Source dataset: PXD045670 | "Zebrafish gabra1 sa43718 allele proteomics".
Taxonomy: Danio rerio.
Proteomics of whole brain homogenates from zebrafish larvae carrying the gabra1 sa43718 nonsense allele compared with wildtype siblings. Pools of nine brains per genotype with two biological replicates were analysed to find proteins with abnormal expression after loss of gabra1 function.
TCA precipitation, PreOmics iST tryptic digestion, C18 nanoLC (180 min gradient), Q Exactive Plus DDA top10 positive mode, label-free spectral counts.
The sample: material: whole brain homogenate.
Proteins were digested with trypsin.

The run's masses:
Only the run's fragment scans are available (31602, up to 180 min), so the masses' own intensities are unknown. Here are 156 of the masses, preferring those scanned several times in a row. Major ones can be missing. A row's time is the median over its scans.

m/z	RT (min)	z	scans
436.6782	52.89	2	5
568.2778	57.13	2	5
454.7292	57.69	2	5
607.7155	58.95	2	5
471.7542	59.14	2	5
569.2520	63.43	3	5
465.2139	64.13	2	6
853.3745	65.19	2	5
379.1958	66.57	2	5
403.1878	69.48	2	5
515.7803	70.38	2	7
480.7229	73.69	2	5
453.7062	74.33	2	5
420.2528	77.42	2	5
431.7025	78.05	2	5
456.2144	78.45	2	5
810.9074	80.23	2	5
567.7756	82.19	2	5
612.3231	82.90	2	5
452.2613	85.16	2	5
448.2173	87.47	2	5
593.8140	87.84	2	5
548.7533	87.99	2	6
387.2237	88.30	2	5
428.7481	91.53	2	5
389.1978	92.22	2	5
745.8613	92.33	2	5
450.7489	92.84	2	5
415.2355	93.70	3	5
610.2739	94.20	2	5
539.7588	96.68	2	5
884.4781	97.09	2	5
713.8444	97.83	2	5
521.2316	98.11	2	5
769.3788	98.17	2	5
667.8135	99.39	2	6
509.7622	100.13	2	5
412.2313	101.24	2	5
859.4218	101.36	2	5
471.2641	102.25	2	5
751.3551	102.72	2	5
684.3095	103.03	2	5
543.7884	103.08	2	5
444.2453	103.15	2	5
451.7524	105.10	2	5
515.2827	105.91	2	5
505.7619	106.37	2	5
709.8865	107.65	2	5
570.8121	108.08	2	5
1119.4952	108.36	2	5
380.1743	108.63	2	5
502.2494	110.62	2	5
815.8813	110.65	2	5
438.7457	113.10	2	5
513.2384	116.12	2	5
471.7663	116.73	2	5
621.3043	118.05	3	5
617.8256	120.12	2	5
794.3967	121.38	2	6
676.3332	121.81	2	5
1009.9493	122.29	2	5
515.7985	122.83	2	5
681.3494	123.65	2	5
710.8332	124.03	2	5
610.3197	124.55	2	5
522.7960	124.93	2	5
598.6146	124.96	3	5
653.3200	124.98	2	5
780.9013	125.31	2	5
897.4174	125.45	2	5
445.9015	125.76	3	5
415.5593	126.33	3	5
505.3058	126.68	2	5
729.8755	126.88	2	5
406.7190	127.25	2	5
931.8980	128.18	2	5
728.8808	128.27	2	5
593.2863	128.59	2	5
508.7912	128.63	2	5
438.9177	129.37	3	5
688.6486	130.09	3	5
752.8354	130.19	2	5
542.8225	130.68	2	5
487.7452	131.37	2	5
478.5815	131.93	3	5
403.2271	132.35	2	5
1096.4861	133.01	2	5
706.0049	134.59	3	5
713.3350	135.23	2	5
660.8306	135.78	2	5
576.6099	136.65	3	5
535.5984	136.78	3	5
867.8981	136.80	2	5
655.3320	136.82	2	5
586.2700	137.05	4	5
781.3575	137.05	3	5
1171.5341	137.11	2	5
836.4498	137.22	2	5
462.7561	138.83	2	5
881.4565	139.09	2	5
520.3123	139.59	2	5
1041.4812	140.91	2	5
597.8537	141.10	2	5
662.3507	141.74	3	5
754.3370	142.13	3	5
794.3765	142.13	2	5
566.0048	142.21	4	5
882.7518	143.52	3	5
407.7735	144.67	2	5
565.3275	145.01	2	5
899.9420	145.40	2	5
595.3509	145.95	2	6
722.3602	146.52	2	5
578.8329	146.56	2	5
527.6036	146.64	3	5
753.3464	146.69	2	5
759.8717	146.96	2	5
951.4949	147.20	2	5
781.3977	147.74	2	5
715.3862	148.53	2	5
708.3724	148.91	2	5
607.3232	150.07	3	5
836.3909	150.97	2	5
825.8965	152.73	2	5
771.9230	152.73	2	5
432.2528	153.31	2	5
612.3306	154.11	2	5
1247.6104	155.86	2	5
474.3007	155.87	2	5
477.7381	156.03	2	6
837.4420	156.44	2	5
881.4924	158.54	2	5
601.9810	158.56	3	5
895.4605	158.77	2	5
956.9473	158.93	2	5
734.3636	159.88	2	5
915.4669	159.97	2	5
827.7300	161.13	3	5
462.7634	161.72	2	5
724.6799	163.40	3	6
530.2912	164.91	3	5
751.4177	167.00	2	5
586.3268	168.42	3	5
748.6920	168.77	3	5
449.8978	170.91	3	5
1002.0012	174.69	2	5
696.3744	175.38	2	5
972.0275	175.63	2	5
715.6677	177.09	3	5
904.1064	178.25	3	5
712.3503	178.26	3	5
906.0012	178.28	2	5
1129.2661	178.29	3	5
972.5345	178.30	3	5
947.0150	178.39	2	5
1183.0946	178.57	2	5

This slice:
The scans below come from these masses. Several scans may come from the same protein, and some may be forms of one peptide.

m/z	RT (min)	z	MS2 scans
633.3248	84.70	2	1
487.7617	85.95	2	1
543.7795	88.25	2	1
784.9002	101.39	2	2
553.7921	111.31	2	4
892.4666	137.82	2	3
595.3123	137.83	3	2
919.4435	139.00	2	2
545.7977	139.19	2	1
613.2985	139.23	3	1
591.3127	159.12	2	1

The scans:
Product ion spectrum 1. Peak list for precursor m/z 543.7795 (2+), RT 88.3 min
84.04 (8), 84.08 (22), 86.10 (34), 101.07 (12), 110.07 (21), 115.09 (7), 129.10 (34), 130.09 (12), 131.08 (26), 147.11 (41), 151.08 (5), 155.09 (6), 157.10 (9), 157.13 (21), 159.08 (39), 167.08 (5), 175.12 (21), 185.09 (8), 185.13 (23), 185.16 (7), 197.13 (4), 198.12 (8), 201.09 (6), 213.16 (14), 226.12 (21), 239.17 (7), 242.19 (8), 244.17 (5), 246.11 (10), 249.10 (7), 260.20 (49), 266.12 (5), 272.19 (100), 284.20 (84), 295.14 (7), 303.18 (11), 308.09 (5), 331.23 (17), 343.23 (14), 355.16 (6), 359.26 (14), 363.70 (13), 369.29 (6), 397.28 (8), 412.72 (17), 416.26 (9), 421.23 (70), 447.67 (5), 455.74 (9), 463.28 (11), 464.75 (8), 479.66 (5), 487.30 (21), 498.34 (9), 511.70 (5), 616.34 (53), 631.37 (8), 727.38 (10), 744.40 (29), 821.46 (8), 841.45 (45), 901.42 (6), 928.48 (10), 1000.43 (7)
ID: SASPQEAIQR
Confidence: confident
Protein: Charged multivesicular body protein 4b (chmp4b, Q7ZVC4)
Annotation:
imm(E-18) 84.04
imm(L/I) 86.10
imm(Q) 101.07
a2 131.08
b2 159.08
y1 175.12
b3 246.11
y2 303.18
int. PQE 355.16
y6-18(2+) 363.70
y7-17(2+) 412.72
y3 416.26
y7(2+) 421.23
y8-18(2+) 455.74
y8(2+) 464.75
y4 487.30
y5 616.34
y6-17 727.38
y6 744.40
y7 841.45
y8 928.48

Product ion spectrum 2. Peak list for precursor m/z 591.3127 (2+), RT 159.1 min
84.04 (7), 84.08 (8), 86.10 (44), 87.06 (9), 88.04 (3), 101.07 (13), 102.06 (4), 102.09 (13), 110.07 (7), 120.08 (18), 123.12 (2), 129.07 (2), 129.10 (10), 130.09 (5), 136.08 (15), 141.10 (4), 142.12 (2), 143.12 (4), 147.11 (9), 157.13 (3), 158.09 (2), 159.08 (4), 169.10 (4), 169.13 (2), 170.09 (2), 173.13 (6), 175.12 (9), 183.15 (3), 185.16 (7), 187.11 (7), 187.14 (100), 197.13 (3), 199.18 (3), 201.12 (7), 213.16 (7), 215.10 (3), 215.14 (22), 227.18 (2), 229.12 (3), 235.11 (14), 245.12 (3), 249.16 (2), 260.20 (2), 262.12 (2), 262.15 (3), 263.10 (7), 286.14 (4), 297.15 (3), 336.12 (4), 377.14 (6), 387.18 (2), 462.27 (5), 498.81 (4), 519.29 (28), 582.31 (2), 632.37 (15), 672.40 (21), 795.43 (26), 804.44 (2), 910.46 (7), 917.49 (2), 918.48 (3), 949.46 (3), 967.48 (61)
ID: TLGDYLGSLSR
Confidence: confident
Protein: Ferritin (wu:fa11g10, A0A8M9PFW3)
Annotation:
imm(L/I) 86.10
imm(D) 88.04
imm(Y) 136.08
y1-17 158.09
int. SL-28 173.13
y1 175.12
a2 187.14
b2-18 197.13
int. SL 201.12
b2 215.14
y2-17 245.12
y2 262.15
int. LGD 286.14
int. GDY 336.12
b4 387.18
y4 462.27
y5 519.29
prec-18(2+) 582.31
y6 632.37
y7 795.43
y8 910.46
y9-18 949.46
y9 967.48

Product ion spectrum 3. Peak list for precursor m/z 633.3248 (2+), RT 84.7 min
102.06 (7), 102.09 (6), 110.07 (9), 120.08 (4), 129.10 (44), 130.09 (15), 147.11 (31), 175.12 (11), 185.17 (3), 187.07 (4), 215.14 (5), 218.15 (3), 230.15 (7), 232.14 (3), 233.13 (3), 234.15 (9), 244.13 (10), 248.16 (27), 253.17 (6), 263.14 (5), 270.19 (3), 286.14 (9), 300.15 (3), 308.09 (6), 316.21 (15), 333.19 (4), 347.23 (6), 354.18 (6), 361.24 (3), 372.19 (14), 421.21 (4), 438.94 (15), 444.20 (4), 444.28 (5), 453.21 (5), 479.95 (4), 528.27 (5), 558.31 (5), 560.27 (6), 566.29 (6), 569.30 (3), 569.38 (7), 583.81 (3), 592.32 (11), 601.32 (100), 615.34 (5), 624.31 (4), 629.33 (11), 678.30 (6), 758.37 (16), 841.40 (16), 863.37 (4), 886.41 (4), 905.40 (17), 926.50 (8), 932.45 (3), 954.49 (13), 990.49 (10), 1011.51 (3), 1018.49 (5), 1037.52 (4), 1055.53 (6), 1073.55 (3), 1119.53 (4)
ID: LRETEEM[Oxidation]LTK
Confidence: confident
Protein: Charged multivesicular body protein 4b (chmp4b, Q7ZVC4)
Annotation:
imm(E) 102.06
y1-18 129.10
y1-17 130.09
y1 147.11
y2-18 230.15
y2 248.16
b2-17 253.17
b2 270.19
y3 361.24
b7-18(2+) 444.20
y4-64 444.28
b7(2+) 453.21
b9(2+) 560.27
prec-64(2+) 601.32
prec-18(2+) 624.31
b5 629.33
b6 758.37
b7-64 841.40
b7 905.40
y8-64 932.45
b8-64 954.49
a8 990.49
b8 1018.49
b9-64 1055.53
b9 1119.53

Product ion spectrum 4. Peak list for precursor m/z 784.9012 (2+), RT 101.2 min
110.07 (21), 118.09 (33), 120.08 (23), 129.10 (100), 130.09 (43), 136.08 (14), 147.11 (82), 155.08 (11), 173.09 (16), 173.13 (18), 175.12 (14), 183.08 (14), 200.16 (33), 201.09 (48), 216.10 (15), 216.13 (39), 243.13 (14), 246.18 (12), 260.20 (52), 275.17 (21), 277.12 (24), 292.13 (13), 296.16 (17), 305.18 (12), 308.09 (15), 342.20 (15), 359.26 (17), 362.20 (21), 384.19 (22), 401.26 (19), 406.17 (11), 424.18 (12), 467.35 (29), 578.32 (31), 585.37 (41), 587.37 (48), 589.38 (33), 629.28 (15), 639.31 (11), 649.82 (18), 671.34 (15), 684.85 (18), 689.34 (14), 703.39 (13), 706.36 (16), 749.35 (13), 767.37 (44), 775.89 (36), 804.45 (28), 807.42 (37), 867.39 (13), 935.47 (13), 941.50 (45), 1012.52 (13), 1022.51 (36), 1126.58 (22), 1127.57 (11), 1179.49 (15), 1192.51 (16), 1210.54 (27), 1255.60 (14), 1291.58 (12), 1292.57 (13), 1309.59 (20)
ID: EALENAHTNTEVIK
Confidence: confident
Protein: Charged multivesicular body protein 4b (chmp4b, Q7ZVC4)
Annotation:
imm(H) 110.07
y1-18 129.10
y1-17 130.09
y1 147.11
a2 173.09
b2-18 183.08
b2 201.09
y2 260.20
b3-18 296.16
int. EVI 342.20
y3 359.26
y12(2+) 684.85
y6 703.39
prec-18(2+) 775.89
y7 804.45
y8 941.50
y9 1012.52
y10 1126.58
b11-18 1192.51
b11 1210.54
y11 1255.60
b12-18 1291.58
b12-17 1292.57
b12 1309.59

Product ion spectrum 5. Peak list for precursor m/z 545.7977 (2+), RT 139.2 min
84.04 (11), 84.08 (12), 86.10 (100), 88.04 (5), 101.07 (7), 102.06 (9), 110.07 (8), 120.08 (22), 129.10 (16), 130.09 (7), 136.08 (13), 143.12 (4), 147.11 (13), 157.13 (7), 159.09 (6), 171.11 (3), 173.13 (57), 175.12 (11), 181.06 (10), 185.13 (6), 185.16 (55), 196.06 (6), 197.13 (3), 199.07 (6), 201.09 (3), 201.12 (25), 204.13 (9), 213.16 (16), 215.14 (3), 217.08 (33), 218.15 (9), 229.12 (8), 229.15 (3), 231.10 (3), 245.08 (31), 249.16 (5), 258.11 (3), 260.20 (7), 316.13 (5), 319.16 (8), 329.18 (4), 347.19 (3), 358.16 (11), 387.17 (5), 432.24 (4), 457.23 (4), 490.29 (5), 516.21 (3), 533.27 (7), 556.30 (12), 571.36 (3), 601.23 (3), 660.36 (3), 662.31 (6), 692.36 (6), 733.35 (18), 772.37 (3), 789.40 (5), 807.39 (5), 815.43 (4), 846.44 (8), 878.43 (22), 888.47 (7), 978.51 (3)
ID: LVADAMTELK
Confidence: probable
Protein: Malate dehydrogenase (mdh2, Q7T334)
Annotation:
imm(E-18) 84.04
imm(K-17) 84.08
imm(L/I) 86.10
imm(D) 88.04
imm(E) 102.06
y1-18 129.10
y1-17 130.09
y1 147.11
a2 185.16
b2 213.16
int. ADA 258.11
y2 260.20
y4 490.29
y6 692.36
y7 807.39
y8 878.43
Further peaks fit a co-eluting peptide: DEIAEWEAK, 2+, precursor 545.76. Ions: y2 218.15, b2 245.08, y3 347.19, b3 358.16, y4 533.27, y5 662.31, y6 733.35, y7 846.44

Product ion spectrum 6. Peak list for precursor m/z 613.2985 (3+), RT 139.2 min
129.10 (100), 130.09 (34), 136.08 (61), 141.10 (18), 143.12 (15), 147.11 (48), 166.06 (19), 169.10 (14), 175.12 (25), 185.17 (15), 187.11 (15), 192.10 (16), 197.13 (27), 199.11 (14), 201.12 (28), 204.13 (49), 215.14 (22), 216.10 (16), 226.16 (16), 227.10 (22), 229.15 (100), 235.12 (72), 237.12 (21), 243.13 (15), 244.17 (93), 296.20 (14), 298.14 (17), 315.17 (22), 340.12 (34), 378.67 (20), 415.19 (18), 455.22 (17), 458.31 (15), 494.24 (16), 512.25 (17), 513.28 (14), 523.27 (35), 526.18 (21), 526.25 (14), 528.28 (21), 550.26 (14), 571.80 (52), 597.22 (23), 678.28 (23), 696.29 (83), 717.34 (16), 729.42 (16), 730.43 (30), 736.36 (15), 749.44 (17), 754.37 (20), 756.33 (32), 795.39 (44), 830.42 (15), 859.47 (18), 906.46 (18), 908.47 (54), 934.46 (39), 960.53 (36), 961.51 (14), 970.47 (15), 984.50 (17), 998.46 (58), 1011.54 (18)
ID: VAGEHSDPHLSDFLEGK
Confidence: probable
Protein: Ferritin (wu:fa11g10, A0A8M9PFW3)
Annotation:
y1-18 129.10
y1-17 130.09
a2 143.12
y1 147.11
y2-17 187.11
y2 204.13
y3-18 315.17
int. HSD 340.12
b5 494.24
y9(2+) 523.27
int. PHLSD 550.26
y10(2+) 571.80
b7-18 678.28
b7 696.29
y7 795.39
y8 908.47

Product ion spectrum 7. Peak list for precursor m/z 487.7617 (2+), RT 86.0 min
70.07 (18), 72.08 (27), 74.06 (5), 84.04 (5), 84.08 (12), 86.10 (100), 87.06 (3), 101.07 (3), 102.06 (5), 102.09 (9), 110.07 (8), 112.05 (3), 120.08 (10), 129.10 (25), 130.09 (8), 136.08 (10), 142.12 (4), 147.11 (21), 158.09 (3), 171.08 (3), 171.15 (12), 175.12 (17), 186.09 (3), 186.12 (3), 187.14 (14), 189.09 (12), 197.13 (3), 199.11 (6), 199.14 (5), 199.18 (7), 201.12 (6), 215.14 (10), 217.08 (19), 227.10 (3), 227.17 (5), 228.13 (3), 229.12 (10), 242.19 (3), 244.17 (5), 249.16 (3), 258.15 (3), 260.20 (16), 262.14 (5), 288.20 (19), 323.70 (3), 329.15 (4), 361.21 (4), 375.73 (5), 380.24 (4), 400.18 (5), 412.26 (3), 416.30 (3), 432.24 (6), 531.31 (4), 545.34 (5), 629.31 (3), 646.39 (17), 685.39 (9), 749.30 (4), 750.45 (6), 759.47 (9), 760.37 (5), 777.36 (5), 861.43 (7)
ID: ITNDVAVDK
Confidence: confident
Protein: Activated leukocyte cell adhesion molecule b (alcamb, F1QE54)
Annotation:
imm(V) 72.08
imm(T) 74.06
imm(K-17) 84.08
imm(L/I) 86.10
imm(N) 87.06
y1-18 129.10
y1-17 130.09
y1 147.11
a2 187.14
b2-18 197.13
b2 215.14
y2 262.14
int. NDV 329.15
y3 361.21
int. NDVA 400.18
y4 432.24
y5 531.31
y6-17 629.31
y8 861.43
Further peaks fit a co-eluting peptide: SEITELKR, 2+, precursor 488.28. Ions: y1 175.12, b2 217.08, y3 416.30, y4 545.34, y5 646.39, y6 759.47

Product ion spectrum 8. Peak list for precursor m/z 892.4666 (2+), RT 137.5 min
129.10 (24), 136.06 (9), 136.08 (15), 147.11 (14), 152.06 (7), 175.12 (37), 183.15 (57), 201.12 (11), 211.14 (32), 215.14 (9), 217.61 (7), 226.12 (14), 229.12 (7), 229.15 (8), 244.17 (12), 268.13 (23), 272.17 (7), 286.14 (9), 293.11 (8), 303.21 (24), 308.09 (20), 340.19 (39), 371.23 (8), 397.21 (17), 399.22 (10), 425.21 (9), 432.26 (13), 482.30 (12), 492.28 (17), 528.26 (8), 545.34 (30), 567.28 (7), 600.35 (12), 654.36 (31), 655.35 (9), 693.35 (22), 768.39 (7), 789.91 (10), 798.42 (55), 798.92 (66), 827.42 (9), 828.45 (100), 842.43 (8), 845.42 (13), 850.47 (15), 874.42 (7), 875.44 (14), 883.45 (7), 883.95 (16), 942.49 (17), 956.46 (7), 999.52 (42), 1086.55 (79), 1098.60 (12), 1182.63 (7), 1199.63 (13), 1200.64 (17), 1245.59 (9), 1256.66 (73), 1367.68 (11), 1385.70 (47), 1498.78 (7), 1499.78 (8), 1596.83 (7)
ID: TSPIEGLSGNPADIEKR
Confidence: confident
Protein: P-type Ca(2+) transporter (atp2b4, Q05AP2)
Annotation:
y1 175.12
int. PI-28 183.15
int. LS 201.12
int. PI 211.14
int. DI 229.12
b3-18 268.13
b3 286.14
y2 303.21
int. PIE 340.19
a4 371.23
int. PIEG 397.21
b4 399.22
y3 432.26
b5 528.26
y4 545.34
b6-18 567.28
y13(2+) 693.35
y15-17(2+) 789.91
y15(2+) 798.42
y15(2+) iso1 798.92
y7 828.45
prec-18(2+) 883.45
prec-17(2+) 883.95
y8 942.49
b10 956.46
y9 999.52
y10 1086.55
y11 1199.63
y11 iso1 1200.64
y12 1256.66
y13-18 1367.68
y13 1385.70
y14 1498.78
y14 iso1 1499.78

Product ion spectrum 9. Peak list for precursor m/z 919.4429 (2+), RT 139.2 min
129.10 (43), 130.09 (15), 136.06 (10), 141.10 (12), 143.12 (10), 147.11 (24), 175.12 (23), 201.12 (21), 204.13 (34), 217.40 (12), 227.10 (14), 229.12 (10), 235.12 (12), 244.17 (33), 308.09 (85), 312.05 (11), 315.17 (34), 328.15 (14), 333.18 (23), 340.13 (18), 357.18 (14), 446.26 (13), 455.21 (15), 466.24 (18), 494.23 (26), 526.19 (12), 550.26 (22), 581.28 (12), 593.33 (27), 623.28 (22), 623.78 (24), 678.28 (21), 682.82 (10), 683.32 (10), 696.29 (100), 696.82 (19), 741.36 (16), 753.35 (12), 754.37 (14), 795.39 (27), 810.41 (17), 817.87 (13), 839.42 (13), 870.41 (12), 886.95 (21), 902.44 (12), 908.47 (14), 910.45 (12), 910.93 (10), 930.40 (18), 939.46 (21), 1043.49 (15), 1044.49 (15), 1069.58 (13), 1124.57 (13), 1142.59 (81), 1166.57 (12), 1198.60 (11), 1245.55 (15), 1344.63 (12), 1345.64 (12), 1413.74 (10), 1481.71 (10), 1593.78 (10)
Same neutral mass as scan 6, in a different charge state and at about the same time. Shared peaks include that scan's b5, b7, y1, y2, y7 and y8.
ID: VAGEHSDPHLSDFLEGK
Confidence: confident
Protein: Ferritin (wu:fa11g10, A0A8M9PFW3)
Annotation:
y1-18 129.10
y1-17 130.09
a2 143.12
y1 147.11
int. LS 201.12
y2 204.13
int. PH 235.12
y3-18 315.17
y3 333.18
int. HSD 340.13
b4 357.18
y4 446.26
a5 466.24
b5 494.23
int. PHLSD 550.26
b6 581.28
y5 593.33
b12(2+) 623.28
b12(2+) iso1 623.78
b7-18 678.28
b7 696.29
b13(2+) 696.82
y13(2+) 741.36
b14(2+) 753.35
y7 795.39
b15(2+) 817.87
y8 908.47
prec-18(2+) 910.45
prec-17(2+) 910.93
b9 930.40
b10 1043.49
b10 iso1 1044.49
y10-18 1124.57
y10 1142.59
b12 1245.55
y12 1344.63
y12 iso1 1345.64
y13 1481.71

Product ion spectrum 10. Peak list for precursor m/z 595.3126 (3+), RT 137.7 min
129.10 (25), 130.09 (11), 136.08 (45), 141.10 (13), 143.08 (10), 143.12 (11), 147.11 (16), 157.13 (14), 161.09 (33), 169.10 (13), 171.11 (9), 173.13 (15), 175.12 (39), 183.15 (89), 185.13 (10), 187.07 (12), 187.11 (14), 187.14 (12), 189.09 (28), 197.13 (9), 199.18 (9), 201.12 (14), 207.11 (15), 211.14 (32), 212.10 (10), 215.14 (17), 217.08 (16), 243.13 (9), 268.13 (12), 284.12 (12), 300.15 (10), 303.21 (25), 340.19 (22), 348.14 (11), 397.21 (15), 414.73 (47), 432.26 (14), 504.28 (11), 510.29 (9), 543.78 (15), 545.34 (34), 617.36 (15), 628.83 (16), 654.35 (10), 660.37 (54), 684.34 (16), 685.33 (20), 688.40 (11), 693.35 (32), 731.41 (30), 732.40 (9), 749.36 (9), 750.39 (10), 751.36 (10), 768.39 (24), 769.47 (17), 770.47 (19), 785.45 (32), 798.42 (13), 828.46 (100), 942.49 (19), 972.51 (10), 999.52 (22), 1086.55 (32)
The same neutral mass as scan 8, at another charge and at about the same time. Shared peaks include scan 8's y3, y4, y7, y8, y9, y10, y13(2+) and y15(2+).
ID: TSPIEGLSGNPADIEKR
Confidence: confident
Protein: P-type Ca(2+) transporter (atp2b4, Q05AP2)
Annotation:
int. PA-28 141.10
int. GL-28 143.12
a2 161.09
int. PA 169.10
int. GL 171.11
int. LS-28 173.13
y1 175.12
int. PI-28 183.15
int. EG 187.07
b2 189.09
int. LS 201.12
int. PI 211.14
int. NP 212.10
int. IE-28 215.14
int. IE 243.13
b3-18 268.13
int. PAD 284.12
int. IEG 300.15
y2 303.21
int. PIE 340.19
int. PIEG 397.21
y7(2+) 414.73
y3 432.26
int. PIEGL 510.29
y10(2+) 543.78
y4 545.34
y12(2+) 628.83
y5 660.37
y13-18(2+) 684.34
y13(2+) 693.35
y6 731.41
y15(2+) 798.42
y7 828.46
y8 942.49
y9 999.52
y10 1086.55

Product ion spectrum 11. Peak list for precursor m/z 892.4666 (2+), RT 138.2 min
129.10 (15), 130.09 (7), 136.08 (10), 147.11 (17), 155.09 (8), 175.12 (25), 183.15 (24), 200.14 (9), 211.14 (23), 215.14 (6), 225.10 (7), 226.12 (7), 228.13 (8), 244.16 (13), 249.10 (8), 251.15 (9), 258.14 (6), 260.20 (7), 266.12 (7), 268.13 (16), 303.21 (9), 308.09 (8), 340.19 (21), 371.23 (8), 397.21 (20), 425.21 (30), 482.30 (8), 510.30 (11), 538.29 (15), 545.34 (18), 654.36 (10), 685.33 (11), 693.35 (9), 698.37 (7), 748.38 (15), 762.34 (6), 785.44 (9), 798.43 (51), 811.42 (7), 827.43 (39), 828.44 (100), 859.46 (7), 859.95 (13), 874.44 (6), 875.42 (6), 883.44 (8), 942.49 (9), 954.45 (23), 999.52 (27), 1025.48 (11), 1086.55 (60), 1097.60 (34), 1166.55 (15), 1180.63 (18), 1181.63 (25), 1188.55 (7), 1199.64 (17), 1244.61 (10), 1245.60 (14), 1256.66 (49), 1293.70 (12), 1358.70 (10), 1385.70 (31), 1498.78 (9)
The same precursor as scan 8. Recurring here: scan 8's y4, y9, y10, y11, y12, y13, y14 and y15(2+).
ID: TSPIEGLSGNPADIEKR
Confidence: confident
Protein: P-type Ca(2+) transporter (atp2b4, Q05AP2)
Annotation:
y1 175.12
a3 258.14
b3-18 268.13
y2 303.21
int. PIE 340.19
int. IEK 371.23
int. PIEGL 510.30
y4 545.34
b7 698.37
y15(2+) 798.43
y9 999.52
y10 1086.55
y11-18 1181.63
y11 1199.64
y12 1256.66
y13 1385.70
y14 1498.78

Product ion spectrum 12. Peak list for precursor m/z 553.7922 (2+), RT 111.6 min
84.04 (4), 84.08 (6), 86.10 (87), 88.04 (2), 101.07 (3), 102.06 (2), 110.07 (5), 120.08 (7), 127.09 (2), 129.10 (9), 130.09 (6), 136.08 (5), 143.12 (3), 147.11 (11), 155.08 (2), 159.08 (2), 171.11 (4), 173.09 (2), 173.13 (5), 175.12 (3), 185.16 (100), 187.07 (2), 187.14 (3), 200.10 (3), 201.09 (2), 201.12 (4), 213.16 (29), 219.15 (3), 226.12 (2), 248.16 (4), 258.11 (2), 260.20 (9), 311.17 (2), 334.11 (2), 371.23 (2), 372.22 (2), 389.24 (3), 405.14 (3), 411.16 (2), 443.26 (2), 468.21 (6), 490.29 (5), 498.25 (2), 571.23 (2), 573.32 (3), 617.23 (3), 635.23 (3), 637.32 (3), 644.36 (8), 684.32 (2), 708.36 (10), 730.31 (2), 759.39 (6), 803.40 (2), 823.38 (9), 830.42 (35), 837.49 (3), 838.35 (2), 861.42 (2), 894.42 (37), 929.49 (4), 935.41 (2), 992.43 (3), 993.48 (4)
Relative to scan 5, this peptide measures about 15.99 Da heavier. The peaks in common include that scan's b2, y1, y2 and y4. Moved by the same mass: that scan's y6 to 708.36, y7 to 823.38, y8 to 894.42.
ID: LVADAM[Oxidation]TELK
Confidence: confident
Protein: Malate dehydrogenase (mdh2, Q7T334)
Annotation:
imm(E-18) 84.04
imm(K-17) 84.08
imm(L/I) 86.10
imm(D) 88.04
imm(E) 102.06
y1-18 129.10
y1-17 130.09
int. VA-28 143.12
y1 147.11
int. AD-28 159.08
int. VA 171.11
a2 185.16
int. AD 187.07
b2 213.16
int. ADA 258.11
y2 260.20
int. DAM[Oxidation] 334.11
y3-18 371.23
y3 389.24
int. ADAM[Oxidation] 405.14
y4 490.29
y5-64 573.32
y5 637.32
y6-64 644.36
y6 708.36
y7-64 759.39
y7 823.38
y8-64 830.42
y8 894.42
y9-64 929.49

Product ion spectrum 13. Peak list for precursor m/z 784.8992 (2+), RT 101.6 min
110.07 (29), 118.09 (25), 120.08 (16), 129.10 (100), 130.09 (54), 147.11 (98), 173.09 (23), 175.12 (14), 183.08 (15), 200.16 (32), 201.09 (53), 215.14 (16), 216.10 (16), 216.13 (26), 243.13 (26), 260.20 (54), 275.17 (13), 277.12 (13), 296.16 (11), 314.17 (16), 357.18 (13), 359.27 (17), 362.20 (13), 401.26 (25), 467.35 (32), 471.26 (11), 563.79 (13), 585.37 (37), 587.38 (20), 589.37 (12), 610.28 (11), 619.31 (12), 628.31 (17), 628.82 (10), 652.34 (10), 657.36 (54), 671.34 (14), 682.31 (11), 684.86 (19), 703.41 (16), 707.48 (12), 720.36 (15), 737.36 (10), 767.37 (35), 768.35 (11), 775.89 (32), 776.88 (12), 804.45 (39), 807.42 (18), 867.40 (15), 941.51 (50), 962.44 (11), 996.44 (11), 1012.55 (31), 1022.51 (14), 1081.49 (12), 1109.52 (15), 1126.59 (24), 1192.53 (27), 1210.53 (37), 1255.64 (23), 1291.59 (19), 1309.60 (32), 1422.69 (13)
The same precursor as scan 4 and at about the same time. Recurring here: scan 4's y1, y2, y3, y6, y7, y8, y10 and y12(2+).
ID: EALENAHTNTEVIK
Confidence: confident
Protein: Charged multivesicular body protein 4b (chmp4b, Q7ZVC4)
Annotation:
imm(H) 110.07
y1-18 129.10
y1-17 130.09
y1 147.11
a2 173.09
b2-18 183.08
b2 201.09
int. LE-28 215.14
int. TN 216.10
int. LE 243.13
y2 260.20
b3-18 296.16
b3 314.17
int. LEN 357.18
y3 359.27
y8(2+) 471.26
y10(2+) 563.79
b6-18 610.28
y11-18(2+) 619.31
y11(2+) 628.31
y12(2+) 684.86
y6 703.41
prec-18(2+) 775.89
y7 804.45
y8 941.51
b9-18 962.44
y9 1012.55
b10 1081.49
y10 1126.59
b11-18 1192.53
b11 1210.53
y11 1255.64
b12-18 1291.59
b12 1309.60
b13 1422.69

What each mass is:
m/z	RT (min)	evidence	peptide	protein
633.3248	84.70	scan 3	LRETEEM[Oxidation]LTK	chmp4b
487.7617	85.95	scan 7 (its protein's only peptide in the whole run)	ITNDVAVDK	alcamb (rests on one peptide)
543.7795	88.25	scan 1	SASPQEAIQR	chmp4b
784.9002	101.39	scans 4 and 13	EALENAHTNTEVIK	chmp4b
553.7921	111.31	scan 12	LVADAM[Oxidation]TELK	mdh2
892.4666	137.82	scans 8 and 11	TSPIEGLSGNPADIEKR	atp2b4
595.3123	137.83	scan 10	TSPIEGLSGNPADIEKR	atp2b4
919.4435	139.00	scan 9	VAGEHSDPHLSDFLEGK	wu:fa11g10
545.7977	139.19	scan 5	LVADAMTELK	mdh2
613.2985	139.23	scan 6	VAGEHSDPHLSDFLEGK	wu:fa11g10
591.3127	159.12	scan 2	TLGDYLGSLSR	wu:fa11g10

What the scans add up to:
- Scans 1, 3, 4 and 13: 3 peptides of Charged multivesicular body protein 4b (chmp4b, Q7ZVC4). These scans cover residues 17-36 and 92-105 of its 220 residues.
- Scans 2, 6 and 9: 2 peptides of Ferritin (wu:fa11g10, A0A8M9PFW3). These scans cover residues 116-132 and 143-153 of its 179 residues.